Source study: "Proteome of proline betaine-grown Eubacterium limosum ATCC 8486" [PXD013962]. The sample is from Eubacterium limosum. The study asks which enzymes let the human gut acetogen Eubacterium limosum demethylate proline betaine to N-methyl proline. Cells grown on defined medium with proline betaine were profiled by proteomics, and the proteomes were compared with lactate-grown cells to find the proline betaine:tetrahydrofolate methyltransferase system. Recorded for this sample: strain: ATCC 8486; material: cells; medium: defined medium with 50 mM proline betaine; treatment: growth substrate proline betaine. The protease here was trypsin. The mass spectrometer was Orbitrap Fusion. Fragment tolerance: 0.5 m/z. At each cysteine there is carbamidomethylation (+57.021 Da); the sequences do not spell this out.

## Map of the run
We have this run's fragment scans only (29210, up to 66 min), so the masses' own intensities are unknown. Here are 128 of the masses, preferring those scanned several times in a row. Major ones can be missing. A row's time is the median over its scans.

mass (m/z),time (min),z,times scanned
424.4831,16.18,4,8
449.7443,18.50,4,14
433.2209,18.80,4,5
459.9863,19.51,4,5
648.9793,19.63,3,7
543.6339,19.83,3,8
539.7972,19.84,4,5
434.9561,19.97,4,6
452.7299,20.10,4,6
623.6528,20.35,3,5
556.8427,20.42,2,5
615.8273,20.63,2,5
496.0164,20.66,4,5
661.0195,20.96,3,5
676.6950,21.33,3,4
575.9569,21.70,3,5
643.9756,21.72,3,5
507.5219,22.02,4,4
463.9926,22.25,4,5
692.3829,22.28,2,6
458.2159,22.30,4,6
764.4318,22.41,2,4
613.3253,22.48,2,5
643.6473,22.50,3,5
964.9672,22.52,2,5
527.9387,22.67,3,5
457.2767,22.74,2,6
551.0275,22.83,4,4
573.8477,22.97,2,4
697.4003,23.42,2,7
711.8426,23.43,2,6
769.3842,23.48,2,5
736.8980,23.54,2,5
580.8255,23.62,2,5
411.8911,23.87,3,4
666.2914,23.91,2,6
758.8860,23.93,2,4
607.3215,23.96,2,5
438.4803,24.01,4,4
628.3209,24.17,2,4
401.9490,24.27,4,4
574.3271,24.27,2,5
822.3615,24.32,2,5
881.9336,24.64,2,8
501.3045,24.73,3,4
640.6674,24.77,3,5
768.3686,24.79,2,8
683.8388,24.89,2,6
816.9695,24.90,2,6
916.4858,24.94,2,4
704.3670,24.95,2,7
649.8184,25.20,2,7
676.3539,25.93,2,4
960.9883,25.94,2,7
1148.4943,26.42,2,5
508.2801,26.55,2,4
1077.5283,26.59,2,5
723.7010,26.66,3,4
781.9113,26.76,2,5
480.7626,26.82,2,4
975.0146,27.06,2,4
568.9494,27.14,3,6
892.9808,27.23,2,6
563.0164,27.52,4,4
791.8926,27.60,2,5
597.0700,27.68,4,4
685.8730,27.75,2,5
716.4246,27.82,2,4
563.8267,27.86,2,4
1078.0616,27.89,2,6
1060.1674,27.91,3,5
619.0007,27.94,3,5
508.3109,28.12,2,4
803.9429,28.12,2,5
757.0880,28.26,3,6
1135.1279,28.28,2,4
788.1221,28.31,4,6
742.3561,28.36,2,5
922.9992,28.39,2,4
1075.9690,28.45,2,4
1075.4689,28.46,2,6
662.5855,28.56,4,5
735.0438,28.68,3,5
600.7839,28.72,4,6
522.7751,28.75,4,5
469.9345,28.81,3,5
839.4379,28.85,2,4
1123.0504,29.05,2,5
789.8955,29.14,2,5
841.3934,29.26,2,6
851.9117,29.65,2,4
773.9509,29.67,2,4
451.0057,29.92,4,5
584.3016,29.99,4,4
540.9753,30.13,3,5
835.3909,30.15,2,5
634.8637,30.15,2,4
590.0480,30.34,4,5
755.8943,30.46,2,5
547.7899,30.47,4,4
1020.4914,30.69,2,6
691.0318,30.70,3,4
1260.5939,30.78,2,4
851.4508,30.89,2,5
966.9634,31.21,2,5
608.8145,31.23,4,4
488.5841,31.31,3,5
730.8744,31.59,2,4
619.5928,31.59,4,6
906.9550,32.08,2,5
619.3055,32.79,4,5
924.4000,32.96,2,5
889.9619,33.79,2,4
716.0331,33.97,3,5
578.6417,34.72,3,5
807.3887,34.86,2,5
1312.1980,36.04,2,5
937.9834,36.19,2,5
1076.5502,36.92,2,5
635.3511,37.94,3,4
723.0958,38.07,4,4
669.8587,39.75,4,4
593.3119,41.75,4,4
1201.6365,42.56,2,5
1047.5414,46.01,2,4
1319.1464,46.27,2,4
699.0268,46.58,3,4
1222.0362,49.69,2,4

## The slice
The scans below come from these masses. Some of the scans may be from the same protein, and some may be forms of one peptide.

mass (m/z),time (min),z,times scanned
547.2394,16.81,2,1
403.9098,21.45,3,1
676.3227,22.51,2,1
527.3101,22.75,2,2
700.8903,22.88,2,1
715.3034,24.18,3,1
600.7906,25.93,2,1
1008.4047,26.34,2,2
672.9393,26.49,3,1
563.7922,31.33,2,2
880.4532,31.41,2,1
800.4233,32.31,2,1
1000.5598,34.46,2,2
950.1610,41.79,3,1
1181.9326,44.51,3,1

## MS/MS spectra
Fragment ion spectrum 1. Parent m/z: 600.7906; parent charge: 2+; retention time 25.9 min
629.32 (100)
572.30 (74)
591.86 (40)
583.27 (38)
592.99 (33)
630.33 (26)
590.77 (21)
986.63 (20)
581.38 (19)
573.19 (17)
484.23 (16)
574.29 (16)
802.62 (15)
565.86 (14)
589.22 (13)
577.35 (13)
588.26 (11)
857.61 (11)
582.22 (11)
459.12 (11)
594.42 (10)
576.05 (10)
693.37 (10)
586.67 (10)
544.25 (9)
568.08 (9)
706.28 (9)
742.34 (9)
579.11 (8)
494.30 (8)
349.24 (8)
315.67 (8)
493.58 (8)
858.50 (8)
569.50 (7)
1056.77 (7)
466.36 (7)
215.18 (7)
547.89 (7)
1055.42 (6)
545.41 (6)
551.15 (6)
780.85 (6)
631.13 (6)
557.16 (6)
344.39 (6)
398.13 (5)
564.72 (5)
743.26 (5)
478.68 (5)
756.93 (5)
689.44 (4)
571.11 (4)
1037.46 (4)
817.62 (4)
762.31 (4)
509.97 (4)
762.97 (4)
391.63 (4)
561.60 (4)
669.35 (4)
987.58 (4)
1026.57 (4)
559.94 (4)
Fragment assignments: y5 at 629.32, y6 +I at 742.34, y7 +D at 857.61, y8 +E at 986.63, b2 +DV at 215.18, b4 +ED at 459.12, b5 +I at 572.30, b6 +P at 669.35, b9 +EEV at 1026.57, a5 at 544.25, parent-18^2 at 591.86, b5 iso1 at 573.19, y5 iso1 at 630.33, y6 iso1 at 743.26, y7 iso1 at 858.50, y8 iso1 at 987.58
Shortlist: {"DVEDIPEEVR": 0.99}
Source protein: Lon protease (lon, A0AAC9W4H8)

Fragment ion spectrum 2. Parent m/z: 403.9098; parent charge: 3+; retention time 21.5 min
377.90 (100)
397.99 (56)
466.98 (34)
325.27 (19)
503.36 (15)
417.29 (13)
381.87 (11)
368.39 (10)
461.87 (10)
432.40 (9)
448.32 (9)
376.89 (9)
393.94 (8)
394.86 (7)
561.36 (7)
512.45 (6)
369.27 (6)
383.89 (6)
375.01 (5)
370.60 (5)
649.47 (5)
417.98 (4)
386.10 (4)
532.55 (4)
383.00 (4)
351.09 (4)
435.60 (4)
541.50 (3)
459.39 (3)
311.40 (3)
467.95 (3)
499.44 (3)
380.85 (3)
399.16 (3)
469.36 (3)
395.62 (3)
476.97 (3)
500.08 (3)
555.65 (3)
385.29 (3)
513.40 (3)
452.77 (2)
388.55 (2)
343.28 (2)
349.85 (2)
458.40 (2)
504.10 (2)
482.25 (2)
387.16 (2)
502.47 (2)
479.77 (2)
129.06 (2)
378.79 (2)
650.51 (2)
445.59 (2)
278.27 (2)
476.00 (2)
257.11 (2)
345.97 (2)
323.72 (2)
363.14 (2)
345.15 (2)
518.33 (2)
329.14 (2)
Fragment assignments: y2 +MK at 278.27, y4 +AV at 448.32, y5 +L at 561.36, b4 at 512.45, b5 +H at 649.47, b5^2 at 325.27, b6^2 +L at 381.87, b7^2 +A at 417.29, b8^2 +V at 466.98, y8-18^2 at 461.87, parent-18^3 at 397.99, b4 iso1 at 513.40, b5 iso1 at 650.51
Shortlist: {"RIIEHLAVMK": 0.99}
Source protein: Lon protease (lon, A0AAC9W4H8)

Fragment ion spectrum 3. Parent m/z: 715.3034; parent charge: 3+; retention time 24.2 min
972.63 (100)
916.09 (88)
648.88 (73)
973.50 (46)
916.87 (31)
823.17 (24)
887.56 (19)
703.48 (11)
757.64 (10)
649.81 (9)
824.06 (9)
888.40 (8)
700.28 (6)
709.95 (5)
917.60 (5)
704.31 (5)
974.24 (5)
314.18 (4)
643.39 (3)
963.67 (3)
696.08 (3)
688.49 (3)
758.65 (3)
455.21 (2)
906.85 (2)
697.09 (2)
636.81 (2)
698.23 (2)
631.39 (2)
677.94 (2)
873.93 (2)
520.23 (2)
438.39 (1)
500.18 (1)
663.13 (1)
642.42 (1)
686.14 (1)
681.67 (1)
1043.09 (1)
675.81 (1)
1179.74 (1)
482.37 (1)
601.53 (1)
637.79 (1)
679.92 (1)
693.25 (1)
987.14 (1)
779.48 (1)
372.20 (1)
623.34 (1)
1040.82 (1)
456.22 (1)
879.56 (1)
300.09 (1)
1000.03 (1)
Fragment assignments: y11^2 at 700.28, y12^2 +D at 757.64, y13^2 +M at 823.17, y14^2 +E at 887.56, y15^2 +G at 916.09, y16^2 +L at 972.63, y16^3 at 648.88, b3 +AEL at 314.18, y15-18^2 at 906.85
Shortlist: {"AELGEMDTEEEEEADYRK": 0.99}
Source protein: Lon protease (lon, A0AAC9W4H8)

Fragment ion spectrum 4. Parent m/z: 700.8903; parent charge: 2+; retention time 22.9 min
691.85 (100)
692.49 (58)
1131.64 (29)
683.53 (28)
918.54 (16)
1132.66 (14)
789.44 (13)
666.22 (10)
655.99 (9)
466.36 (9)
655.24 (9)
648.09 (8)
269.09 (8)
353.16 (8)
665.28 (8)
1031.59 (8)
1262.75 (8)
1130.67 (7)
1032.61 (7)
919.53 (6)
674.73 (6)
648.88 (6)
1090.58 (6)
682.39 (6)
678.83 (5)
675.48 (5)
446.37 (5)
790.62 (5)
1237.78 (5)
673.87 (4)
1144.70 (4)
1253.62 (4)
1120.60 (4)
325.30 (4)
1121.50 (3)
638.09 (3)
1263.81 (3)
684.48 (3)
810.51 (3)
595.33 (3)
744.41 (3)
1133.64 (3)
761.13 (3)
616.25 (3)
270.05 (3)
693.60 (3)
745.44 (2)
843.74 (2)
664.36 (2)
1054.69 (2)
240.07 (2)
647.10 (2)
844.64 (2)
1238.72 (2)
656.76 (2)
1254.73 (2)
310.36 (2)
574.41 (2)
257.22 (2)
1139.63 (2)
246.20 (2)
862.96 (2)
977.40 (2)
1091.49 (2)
Fragment assignments: y2 +VK at 246.20, y4 +TV at 446.37, y5 +Q at 574.41, y7 +NT at 789.44, y8 +E at 918.54, y9 +L at 1031.59, y10 +I at 1144.70, b2 +QQ at 257.22, b2-17 at 240.07, b3-17 at 353.16, b4-17 at 466.36, b5-17 at 595.33, b7-17 at 810.51, b11-17 at 1237.78, parent-18^2 at 691.85, y7 iso1 at 790.62, y8 iso1 at 919.53, b11-17 iso1 at 1238.72
Shortlist: {"QQILENTQTVVK": 0.99}
Source protein: Alanine racemase (B2M23_14200, A0AAC9QVW3)

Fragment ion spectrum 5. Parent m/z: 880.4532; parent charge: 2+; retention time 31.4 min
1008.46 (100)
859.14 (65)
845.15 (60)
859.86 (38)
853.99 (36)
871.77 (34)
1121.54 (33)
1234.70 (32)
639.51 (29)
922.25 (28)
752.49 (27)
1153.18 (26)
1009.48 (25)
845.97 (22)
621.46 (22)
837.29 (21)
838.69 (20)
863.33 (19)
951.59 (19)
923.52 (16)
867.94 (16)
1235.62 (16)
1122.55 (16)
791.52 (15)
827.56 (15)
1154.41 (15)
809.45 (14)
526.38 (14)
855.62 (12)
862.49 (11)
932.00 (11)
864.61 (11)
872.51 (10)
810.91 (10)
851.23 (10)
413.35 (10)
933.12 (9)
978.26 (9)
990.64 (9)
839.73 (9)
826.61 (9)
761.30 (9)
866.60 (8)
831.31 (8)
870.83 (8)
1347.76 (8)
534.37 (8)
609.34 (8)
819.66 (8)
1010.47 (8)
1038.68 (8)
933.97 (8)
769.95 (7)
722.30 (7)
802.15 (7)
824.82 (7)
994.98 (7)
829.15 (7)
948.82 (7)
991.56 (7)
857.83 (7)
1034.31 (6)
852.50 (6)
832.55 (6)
Fragment assignments: y4 at 534.37, y6 +TS at 722.30, y7 +D at 837.29, y8 +N at 951.59, y9 +G at 1008.46, y10 +I at 1121.54, y11 +L at 1234.70, y12 +I at 1347.76, b4 at 413.35, b5 +I at 526.38, b6 +L at 639.51, b7 +I at 752.49, b8 +G at 809.45, b9 +N at 923.52, b10 +D at 1038.68, b8-18 at 791.52, y5 or b6-18 at 621.46, parent-18^2 at 871.77, y9 iso1 at 1009.48, y10 iso1 at 1122.55, y11 iso1 at 1235.62
Shortlist: {"IGELILIGNDTSNNMR": 0.99}
Source protein: Alanine racemase (B2M23_14200, A0AAC9QVW3)

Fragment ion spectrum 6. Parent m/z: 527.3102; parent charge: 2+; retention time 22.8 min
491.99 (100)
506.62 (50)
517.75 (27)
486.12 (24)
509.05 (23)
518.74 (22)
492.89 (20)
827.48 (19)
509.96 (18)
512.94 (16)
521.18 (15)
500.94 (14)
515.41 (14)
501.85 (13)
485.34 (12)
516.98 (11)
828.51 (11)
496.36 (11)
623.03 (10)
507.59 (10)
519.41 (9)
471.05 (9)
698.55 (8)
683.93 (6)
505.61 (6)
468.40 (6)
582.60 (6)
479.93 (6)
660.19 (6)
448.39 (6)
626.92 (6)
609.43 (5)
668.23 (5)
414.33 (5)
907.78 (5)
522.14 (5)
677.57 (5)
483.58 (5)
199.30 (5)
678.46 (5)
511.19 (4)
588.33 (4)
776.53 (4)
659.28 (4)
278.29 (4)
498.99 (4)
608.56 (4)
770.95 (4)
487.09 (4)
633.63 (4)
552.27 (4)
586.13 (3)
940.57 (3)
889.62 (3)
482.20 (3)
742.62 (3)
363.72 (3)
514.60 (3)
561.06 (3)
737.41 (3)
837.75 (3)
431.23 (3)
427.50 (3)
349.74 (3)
Fragment assignments: y2 +MK at 278.29, y4 +AV at 448.39, y6 +HL at 698.55, y7 +E at 827.48, y8 +I at 940.57, y8^2 at 471.05, b6 at 677.57, b7 +V at 776.53, y4-17 at 431.23, b5-18 at 588.33, b8-18 at 889.62, a2 at 199.30, y7 iso1 at 828.51
Shortlist: {"IIEHLAVMK": 0.99}
Source protein: Lon protease (lon, A0AAC9W4H8)

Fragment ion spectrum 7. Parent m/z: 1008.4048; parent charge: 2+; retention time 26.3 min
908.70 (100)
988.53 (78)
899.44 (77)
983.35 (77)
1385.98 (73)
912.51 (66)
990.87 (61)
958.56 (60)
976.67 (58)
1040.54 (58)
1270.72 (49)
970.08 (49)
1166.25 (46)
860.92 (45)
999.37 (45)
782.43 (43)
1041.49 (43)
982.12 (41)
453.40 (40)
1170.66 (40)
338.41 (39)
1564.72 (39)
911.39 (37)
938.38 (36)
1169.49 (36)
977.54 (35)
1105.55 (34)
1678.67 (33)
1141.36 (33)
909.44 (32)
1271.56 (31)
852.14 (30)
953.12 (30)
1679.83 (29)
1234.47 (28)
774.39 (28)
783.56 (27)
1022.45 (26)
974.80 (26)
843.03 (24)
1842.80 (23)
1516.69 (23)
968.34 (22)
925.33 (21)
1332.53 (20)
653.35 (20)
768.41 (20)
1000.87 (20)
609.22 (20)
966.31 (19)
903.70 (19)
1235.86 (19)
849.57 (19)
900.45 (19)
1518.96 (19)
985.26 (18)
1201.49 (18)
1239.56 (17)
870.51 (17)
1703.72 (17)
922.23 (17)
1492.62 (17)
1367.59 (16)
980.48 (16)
Fragment assignments: y2 +YR at 338.41, y3 +D at 453.40, y5 +EA at 653.35, y6 +E at 782.43, y7 +E at 911.39, y8 +E at 1040.54, y9 +E at 1169.49, y10 +T at 1270.72, y11 +D at 1385.98, y12 +M at 1516.69, y14^2 +GE at 852.14, y15^2 +L at 908.70, b9 at 976.67, b10 +E at 1105.55, b11 +E at 1234.47, b13 +EE at 1492.62, b15 +AD at 1678.67, y8-18 at 1022.45, y11-18 at 1367.59, y14-18^2 at 843.03, b9-18 at 958.56, parent-18^2 at 999.37, y6 iso1 at 783.56, b9 iso1 at 977.54, y8 iso1 at 1041.49, y10 iso1 at 1271.56, b15 iso1 at 1679.83
Shortlist: {"AELGEMDTEEEEEADYR": 0.99}
Source protein: Lon protease (lon, A0AAC9W4H8)

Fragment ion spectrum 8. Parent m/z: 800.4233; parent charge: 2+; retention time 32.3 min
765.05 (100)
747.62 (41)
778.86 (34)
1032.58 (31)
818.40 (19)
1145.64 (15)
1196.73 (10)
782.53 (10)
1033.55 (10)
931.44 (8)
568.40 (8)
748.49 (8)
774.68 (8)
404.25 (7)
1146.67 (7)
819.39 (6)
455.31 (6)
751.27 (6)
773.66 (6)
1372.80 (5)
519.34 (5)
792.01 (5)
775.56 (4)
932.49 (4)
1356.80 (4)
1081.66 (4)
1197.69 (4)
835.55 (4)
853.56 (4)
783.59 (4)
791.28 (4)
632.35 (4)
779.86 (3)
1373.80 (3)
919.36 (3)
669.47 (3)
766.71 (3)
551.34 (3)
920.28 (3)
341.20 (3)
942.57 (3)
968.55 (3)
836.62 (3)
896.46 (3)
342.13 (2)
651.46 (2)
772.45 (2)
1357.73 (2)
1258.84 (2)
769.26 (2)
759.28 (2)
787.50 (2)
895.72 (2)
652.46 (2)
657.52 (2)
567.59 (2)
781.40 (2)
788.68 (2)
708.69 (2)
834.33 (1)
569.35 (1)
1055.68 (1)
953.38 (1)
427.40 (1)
Fragment assignments: y3 +CPK at 404.25, y4 +D at 519.34, y5 +L at 632.35, y6 +D at 747.62, y7 +A at 818.40, y8 +L at 931.44, y9 +T at 1032.58, y10 +I at 1145.64, y11 +L at 1258.84, y12 +N at 1372.80, b4 at 455.31, b5 +I at 568.40, b6 +T at 669.47, b7 +L at 782.53, b8 +A at 853.56, b9 +D at 968.55, b10 +L at 1081.66, b11 +D at 1196.73, b12 +C at 1356.80, b5-17 at 551.34, b6-18 at 651.46, b8-18 at 835.55, b5 iso1 at 569.35, y6 iso1 at 748.49, b7 iso1 at 783.59, y7 iso1 at 819.39, y8 iso1 at 932.49, y9 iso1 at 1033.55, y10 iso1 at 1146.67, b11 iso1 at 1197.69, b12 iso1 at 1357.73, y12 iso1 at 1373.80
Shortlist: {"VQNLITLADLDCPK": 0.99}
Source protein: Alanine racemase (B2M23_14200, A0AAC9QVW3)

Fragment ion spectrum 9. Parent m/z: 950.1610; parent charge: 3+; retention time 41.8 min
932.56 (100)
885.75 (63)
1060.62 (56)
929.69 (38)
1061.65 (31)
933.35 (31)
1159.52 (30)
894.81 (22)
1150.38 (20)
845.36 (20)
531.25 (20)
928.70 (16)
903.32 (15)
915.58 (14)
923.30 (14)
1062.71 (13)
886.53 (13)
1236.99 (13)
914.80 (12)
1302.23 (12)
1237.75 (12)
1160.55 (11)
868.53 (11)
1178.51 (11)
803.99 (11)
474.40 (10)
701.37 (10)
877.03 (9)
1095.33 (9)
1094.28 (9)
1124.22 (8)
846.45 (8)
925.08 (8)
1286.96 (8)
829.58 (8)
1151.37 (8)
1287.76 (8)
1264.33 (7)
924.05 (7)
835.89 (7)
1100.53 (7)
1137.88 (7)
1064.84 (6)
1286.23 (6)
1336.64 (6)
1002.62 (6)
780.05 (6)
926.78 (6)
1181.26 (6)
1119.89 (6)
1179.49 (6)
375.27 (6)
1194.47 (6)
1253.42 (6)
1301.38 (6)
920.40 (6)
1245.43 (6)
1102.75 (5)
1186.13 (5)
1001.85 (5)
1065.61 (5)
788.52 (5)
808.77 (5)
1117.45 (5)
Fragment assignments: y5 at 531.25, y7 +GI at 701.37, y10 +PMM at 1060.62, y11 +V at 1159.52, b15^2 at 845.36, b16^2 +V at 894.81, b20^2 at 1102.75, b23^2 +IPI at 1264.33, y15-18^2 at 788.52, y24-18^2 at 1302.23, b15-18^2 at 835.89, b16-18^2 at 885.75, y10 iso1 at 1061.65, y11 iso1 at 1160.55
Shortlist: {"LLEGFHSIEEVIGYTVPMMGIPISSK as its M+1 isotope": 0.60, "anything else": 0.40}
Source protein: Lon protease (lon, A0AAC9W4H8), if the peptide is right

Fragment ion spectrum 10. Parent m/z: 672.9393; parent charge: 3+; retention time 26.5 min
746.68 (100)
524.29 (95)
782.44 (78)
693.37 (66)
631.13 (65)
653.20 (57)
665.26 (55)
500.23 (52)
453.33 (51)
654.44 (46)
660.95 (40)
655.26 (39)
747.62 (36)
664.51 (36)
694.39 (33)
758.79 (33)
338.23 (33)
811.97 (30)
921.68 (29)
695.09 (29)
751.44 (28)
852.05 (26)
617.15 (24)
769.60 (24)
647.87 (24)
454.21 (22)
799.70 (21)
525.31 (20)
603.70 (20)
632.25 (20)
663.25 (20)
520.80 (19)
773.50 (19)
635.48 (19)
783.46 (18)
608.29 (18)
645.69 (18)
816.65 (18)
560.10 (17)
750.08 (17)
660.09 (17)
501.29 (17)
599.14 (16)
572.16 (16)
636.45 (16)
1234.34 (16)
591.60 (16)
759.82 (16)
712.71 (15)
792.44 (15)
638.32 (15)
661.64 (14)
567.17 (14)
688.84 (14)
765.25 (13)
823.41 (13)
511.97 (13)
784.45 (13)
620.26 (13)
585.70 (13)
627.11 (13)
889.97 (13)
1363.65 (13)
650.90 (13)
Fragment assignments: y2 +YR at 338.23, y3 +D at 453.33, y4 +A at 524.29, y5 +E at 653.20, y8^2 +EEE at 520.80, y9^2 +E at 585.70, y11^2 +DT at 693.37, y12^2 +M at 758.79, y13^2 +E at 823.41, y14^2 +G at 852.05, b5 at 500.23, b6 +M at 631.13, b11 at 1234.34, b12 +E at 1363.65, b13^2 +E at 746.68, b16^2 +ADY at 921.68, y6-17 at 765.25, b14-18^2 at 773.50, y6 or b14^2 at 782.44, b5 iso1 at 501.29, y4 iso1 at 525.31, b6 iso1 at 632.25
Shortlist: {"AELGEMDTEEEEEADYR as its M+1 isotope": 0.99}
Source protein: Lon protease (lon, A0AAC9W4H8)

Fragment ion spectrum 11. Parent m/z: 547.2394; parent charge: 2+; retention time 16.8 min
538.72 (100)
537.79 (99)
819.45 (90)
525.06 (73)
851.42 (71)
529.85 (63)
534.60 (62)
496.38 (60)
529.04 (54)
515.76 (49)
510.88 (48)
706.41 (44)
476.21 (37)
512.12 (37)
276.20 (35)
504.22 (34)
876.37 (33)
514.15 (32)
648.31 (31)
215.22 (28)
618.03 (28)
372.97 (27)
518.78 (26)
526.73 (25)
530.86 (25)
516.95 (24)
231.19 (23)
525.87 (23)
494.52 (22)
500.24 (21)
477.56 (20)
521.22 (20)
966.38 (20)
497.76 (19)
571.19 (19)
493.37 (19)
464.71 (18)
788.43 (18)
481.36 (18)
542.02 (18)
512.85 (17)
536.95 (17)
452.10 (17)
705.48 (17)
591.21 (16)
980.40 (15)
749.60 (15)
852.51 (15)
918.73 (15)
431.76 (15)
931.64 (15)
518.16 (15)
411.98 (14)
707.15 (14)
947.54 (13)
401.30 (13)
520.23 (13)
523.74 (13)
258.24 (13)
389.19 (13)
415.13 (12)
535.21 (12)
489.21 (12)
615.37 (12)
Fragment assignments: y2 +EK at 276.20, y4 +M(ox)P at 520.23, y7 +ESD at 851.42, y8 +E at 980.40, b8 at 947.54, y2-18 at 258.24, a2 at 215.22, y7 iso1 at 852.51
Shortlist: {"IEESDM(ox)PEK": 0.98}
Source protein: Lon protease (lon, A0AAC9W4H8)

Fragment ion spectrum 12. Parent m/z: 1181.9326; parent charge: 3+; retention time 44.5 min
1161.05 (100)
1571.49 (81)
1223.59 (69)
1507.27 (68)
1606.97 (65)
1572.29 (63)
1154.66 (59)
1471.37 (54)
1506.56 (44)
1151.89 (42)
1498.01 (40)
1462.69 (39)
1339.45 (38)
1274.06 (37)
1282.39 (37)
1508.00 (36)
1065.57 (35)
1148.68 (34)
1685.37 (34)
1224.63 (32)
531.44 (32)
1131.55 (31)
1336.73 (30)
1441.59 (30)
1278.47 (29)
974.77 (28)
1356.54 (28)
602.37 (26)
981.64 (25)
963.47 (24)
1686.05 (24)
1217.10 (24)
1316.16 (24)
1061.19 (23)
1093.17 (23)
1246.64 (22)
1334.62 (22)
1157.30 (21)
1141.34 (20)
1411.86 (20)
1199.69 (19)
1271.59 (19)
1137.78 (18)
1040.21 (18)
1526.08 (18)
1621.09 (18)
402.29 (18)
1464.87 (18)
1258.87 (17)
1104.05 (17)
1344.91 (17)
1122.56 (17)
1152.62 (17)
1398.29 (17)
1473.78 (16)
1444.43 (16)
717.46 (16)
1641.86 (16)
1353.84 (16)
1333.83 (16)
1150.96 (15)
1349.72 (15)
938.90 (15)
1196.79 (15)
Fragment assignments: y4 at 402.29, y5 +E at 531.44, y6 +A at 602.37, y9 +DYT at 981.64, y11 +IE at 1223.59, y12 +I at 1336.73, y13 +Q at 1464.87, y25^2 at 1353.84, y32^3 at 1148.68, b20^2 at 1040.21, b22^2 +QI at 1161.05, b23^2 +I at 1217.10, b25^2 +ED at 1339.45, b27^2 +YT at 1471.37, b28^2 +A at 1506.56, b29^2 +E at 1571.49, b30^2 +A at 1606.97, y9-18 at 963.47, y25-18^2 at 1344.91, b19-18^2 at 974.77, b26-18^2 at 1411.86, b28-18^2 at 1498.01, b21^2 or y20^2 at 1104.05, y11 iso1 at 1224.63
Shortlist: {"VLDDHGLSASQLTISDEALLQIIEDYTAEAGVR as its M+1 isotope": 0.85, "anything else": 0.15}
Source protein: Lon protease (lon, A0AAC9W4H8)

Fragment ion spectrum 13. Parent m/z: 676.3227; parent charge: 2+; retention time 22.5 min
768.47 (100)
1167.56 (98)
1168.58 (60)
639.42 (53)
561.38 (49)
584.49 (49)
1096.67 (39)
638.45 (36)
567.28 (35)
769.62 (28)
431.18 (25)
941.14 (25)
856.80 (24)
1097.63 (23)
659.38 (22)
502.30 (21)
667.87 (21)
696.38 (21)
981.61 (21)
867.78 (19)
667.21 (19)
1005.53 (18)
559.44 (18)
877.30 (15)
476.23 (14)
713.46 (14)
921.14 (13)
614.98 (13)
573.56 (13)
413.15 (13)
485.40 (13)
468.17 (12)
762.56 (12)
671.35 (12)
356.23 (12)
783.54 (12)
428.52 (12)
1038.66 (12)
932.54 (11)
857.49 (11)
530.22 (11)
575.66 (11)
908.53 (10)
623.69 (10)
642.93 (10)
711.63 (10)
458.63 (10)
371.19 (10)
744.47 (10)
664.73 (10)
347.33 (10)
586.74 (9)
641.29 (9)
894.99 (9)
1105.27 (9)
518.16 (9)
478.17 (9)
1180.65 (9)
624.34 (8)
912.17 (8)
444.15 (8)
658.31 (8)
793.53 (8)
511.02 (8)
Fragment assignments: y3 +AEK at 347.33, y4 +E at 476.23, y5 +Y at 639.42, y6 +E at 768.47, y8 +NV at 981.61, y9 +D at 1096.67, y10 +A at 1167.56, b4 at 371.19, b5 +N at 485.40, b7 +VE at 713.46, b9 +YE at 1005.53, b7-17 at 696.38, b6 or y10^2 at 584.49, y6 iso1 at 769.62, y9 iso1 at 1097.63, y10 iso1 at 1168.58
Shortlist: {"AIADNVEYEAEK": 0.99}
Source protein: Ribosomal silencing factor RsfS (rsfS, A0ABT5UJE2)

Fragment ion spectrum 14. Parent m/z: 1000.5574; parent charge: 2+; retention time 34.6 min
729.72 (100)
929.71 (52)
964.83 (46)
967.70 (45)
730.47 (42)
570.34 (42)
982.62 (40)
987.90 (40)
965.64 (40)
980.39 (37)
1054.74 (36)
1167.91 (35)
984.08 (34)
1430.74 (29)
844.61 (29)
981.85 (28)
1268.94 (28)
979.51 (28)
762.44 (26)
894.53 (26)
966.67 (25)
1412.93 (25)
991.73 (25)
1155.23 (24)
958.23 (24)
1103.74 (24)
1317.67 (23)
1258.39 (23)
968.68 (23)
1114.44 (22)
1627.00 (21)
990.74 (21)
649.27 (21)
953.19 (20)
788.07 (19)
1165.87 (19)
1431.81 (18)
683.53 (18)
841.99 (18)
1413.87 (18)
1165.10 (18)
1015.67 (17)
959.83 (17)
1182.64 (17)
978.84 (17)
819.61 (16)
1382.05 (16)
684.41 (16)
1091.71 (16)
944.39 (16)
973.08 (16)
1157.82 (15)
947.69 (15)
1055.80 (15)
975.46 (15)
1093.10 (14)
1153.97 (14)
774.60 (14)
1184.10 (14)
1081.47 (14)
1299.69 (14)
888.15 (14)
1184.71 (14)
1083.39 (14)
Fragment assignments: y6 at 570.34, y7 +L at 683.53, y10 +GQV at 967.70, y11 +S at 1054.74, y12 +L at 1167.91, y13 +T at 1268.94, y14 +I at 1382.05, y19^2 at 944.39, b13 at 1317.67, b14 +L at 1430.74, b16 +PV at 1627.00, b10-18 at 1015.67, b13-18 at 1299.69, b14-18 at 1412.93, parent-18^2 at 991.73, y10 iso1 at 968.68, y11 iso1 at 1055.80, b14 iso1 at 1431.81
Shortlist: {"LSMTGEITLSGQVLPVGGIK": 0.90}
Source protein: Lon protease (lon, A0AAC9W4H8)

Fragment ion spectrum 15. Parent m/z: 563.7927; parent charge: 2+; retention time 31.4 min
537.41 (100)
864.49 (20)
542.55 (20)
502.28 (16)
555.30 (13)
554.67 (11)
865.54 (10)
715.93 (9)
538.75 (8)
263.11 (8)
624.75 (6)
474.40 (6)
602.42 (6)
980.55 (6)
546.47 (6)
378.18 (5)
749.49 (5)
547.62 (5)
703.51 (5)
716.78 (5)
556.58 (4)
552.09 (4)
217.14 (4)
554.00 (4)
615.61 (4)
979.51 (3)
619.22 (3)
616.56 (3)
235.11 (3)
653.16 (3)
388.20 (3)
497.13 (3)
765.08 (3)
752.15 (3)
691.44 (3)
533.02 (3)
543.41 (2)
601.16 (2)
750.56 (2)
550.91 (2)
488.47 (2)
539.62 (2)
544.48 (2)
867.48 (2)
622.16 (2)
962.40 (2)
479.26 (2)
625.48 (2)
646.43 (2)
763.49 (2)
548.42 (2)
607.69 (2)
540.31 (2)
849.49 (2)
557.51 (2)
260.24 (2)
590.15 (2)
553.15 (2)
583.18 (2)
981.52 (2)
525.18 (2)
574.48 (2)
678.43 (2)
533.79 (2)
Fragment assignments: y2 +LK at 260.24, y4 +TL at 474.40, y5 +Q at 602.42, y6 +F at 749.49, y7 +D at 864.49, y8 +D at 979.51, b2 +FD at 263.11, b3 +D at 378.18, b5 +FQ at 653.16, b7 +TL at 867.48, b8 +L at 980.55, a2 at 235.11, parent-18^2 at 554.67, y6 iso1 at 750.56, y7 iso1 at 865.54, b8 iso1 at 981.52
Shortlist: {"FDDFQTLLK": 0.99}
Source protein: Alanine racemase (B2M23_14200, A0AAC9QVW3)

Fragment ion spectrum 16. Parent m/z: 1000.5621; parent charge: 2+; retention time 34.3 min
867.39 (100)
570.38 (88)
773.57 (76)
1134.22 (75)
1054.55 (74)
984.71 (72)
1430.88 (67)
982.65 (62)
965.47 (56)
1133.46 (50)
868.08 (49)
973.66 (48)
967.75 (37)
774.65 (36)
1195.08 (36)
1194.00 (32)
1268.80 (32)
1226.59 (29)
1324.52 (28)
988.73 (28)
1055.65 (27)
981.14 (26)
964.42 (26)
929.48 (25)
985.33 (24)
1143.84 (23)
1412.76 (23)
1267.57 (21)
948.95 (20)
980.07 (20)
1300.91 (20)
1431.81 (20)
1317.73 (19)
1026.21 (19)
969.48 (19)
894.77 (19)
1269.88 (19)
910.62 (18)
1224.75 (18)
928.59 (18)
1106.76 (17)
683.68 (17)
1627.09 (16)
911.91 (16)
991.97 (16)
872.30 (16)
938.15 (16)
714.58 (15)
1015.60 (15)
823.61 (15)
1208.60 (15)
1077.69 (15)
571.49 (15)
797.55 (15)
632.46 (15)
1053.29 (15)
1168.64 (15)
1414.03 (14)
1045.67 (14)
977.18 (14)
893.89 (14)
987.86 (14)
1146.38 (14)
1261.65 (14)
Same precursor as scan 14 and at about the same time. Shared peaks include scan 14's b13, b14, b16, y6, y7, y10, y11 and y13.
Fragment assignments: y6 at 570.38, y7 +L at 683.68, y9 +QV at 910.62, y10 +G at 967.75, y11 +S at 1054.55, y13 +TL at 1268.80, b13 at 1317.73, b14 +L at 1430.88, b16 +PV at 1627.09, b9-18 at 928.59, b10-18 at 1015.60, b14-18 at 1412.76, y6 iso1 at 571.49, y11 iso1 at 1055.65, y13 iso1 at 1269.88, b14 iso1 at 1431.81
Shortlist: {"LSMTGEITLSGQVLPVGGIK": 0.90}
Source protein: Lon protease (lon, A0AAC9W4H8)

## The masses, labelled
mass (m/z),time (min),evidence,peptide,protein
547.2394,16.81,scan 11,IEESDM(ox)PEK,lon
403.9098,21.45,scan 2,RIIEHLAVMK,lon
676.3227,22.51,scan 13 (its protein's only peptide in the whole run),AIADNVEYEAEK,rsfS (rests on one peptide)
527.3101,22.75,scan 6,IIEHLAVMK,lon
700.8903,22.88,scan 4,QQILENTQTVVK,Alanine racemase (A0AAC9QVW3)
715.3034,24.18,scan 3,AELGEMDTEEEEEADYRK,lon
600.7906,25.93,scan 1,DVEDIPEEVR,lon
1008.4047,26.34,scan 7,AELGEMDTEEEEEADYR,lon
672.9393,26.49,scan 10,AELGEMDTEEEEEADYR as its M+1 isotope,lon
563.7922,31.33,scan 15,FDDFQTLLK,Alanine racemase (A0AAC9QVW3)
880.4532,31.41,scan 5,IGELILIGNDTSNNMR,Alanine racemase (A0AAC9QVW3)
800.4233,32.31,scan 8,VQNLITLADLDCPK,Alanine racemase (A0AAC9QVW3)
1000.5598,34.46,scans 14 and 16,LSMTGEITLSGQVLPVGGIK,lon
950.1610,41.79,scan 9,LLEGFHSIEEVIGYTVPMMGIPISSK as its M+1 isotope (uncertain),"lon, if the peptide is right"
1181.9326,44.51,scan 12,VLDDHGLSASQLTISDEALLQIIEDYTAEAGVR as its M+1 isotope,lon

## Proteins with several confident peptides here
- Scans 1, 2, 3, 6, 7, 10, 11, 12, 14 and 16: 8 peptides of Lon protease (lon, A0AAC9W4H8). These scans cover residues 236-253, 255-263, 329-338, 507-539, 696-715 and 738-747 of its 795 residues. Scan 9 may belong here too.
- Scans 4, 5, 8 and 15: 4 peptides of Alanine racemase (B2M23_14200, A0AAC9QVW3). These scans cover residues 10-21, 60-73, 175-183 and 218-233 of its 353 residues.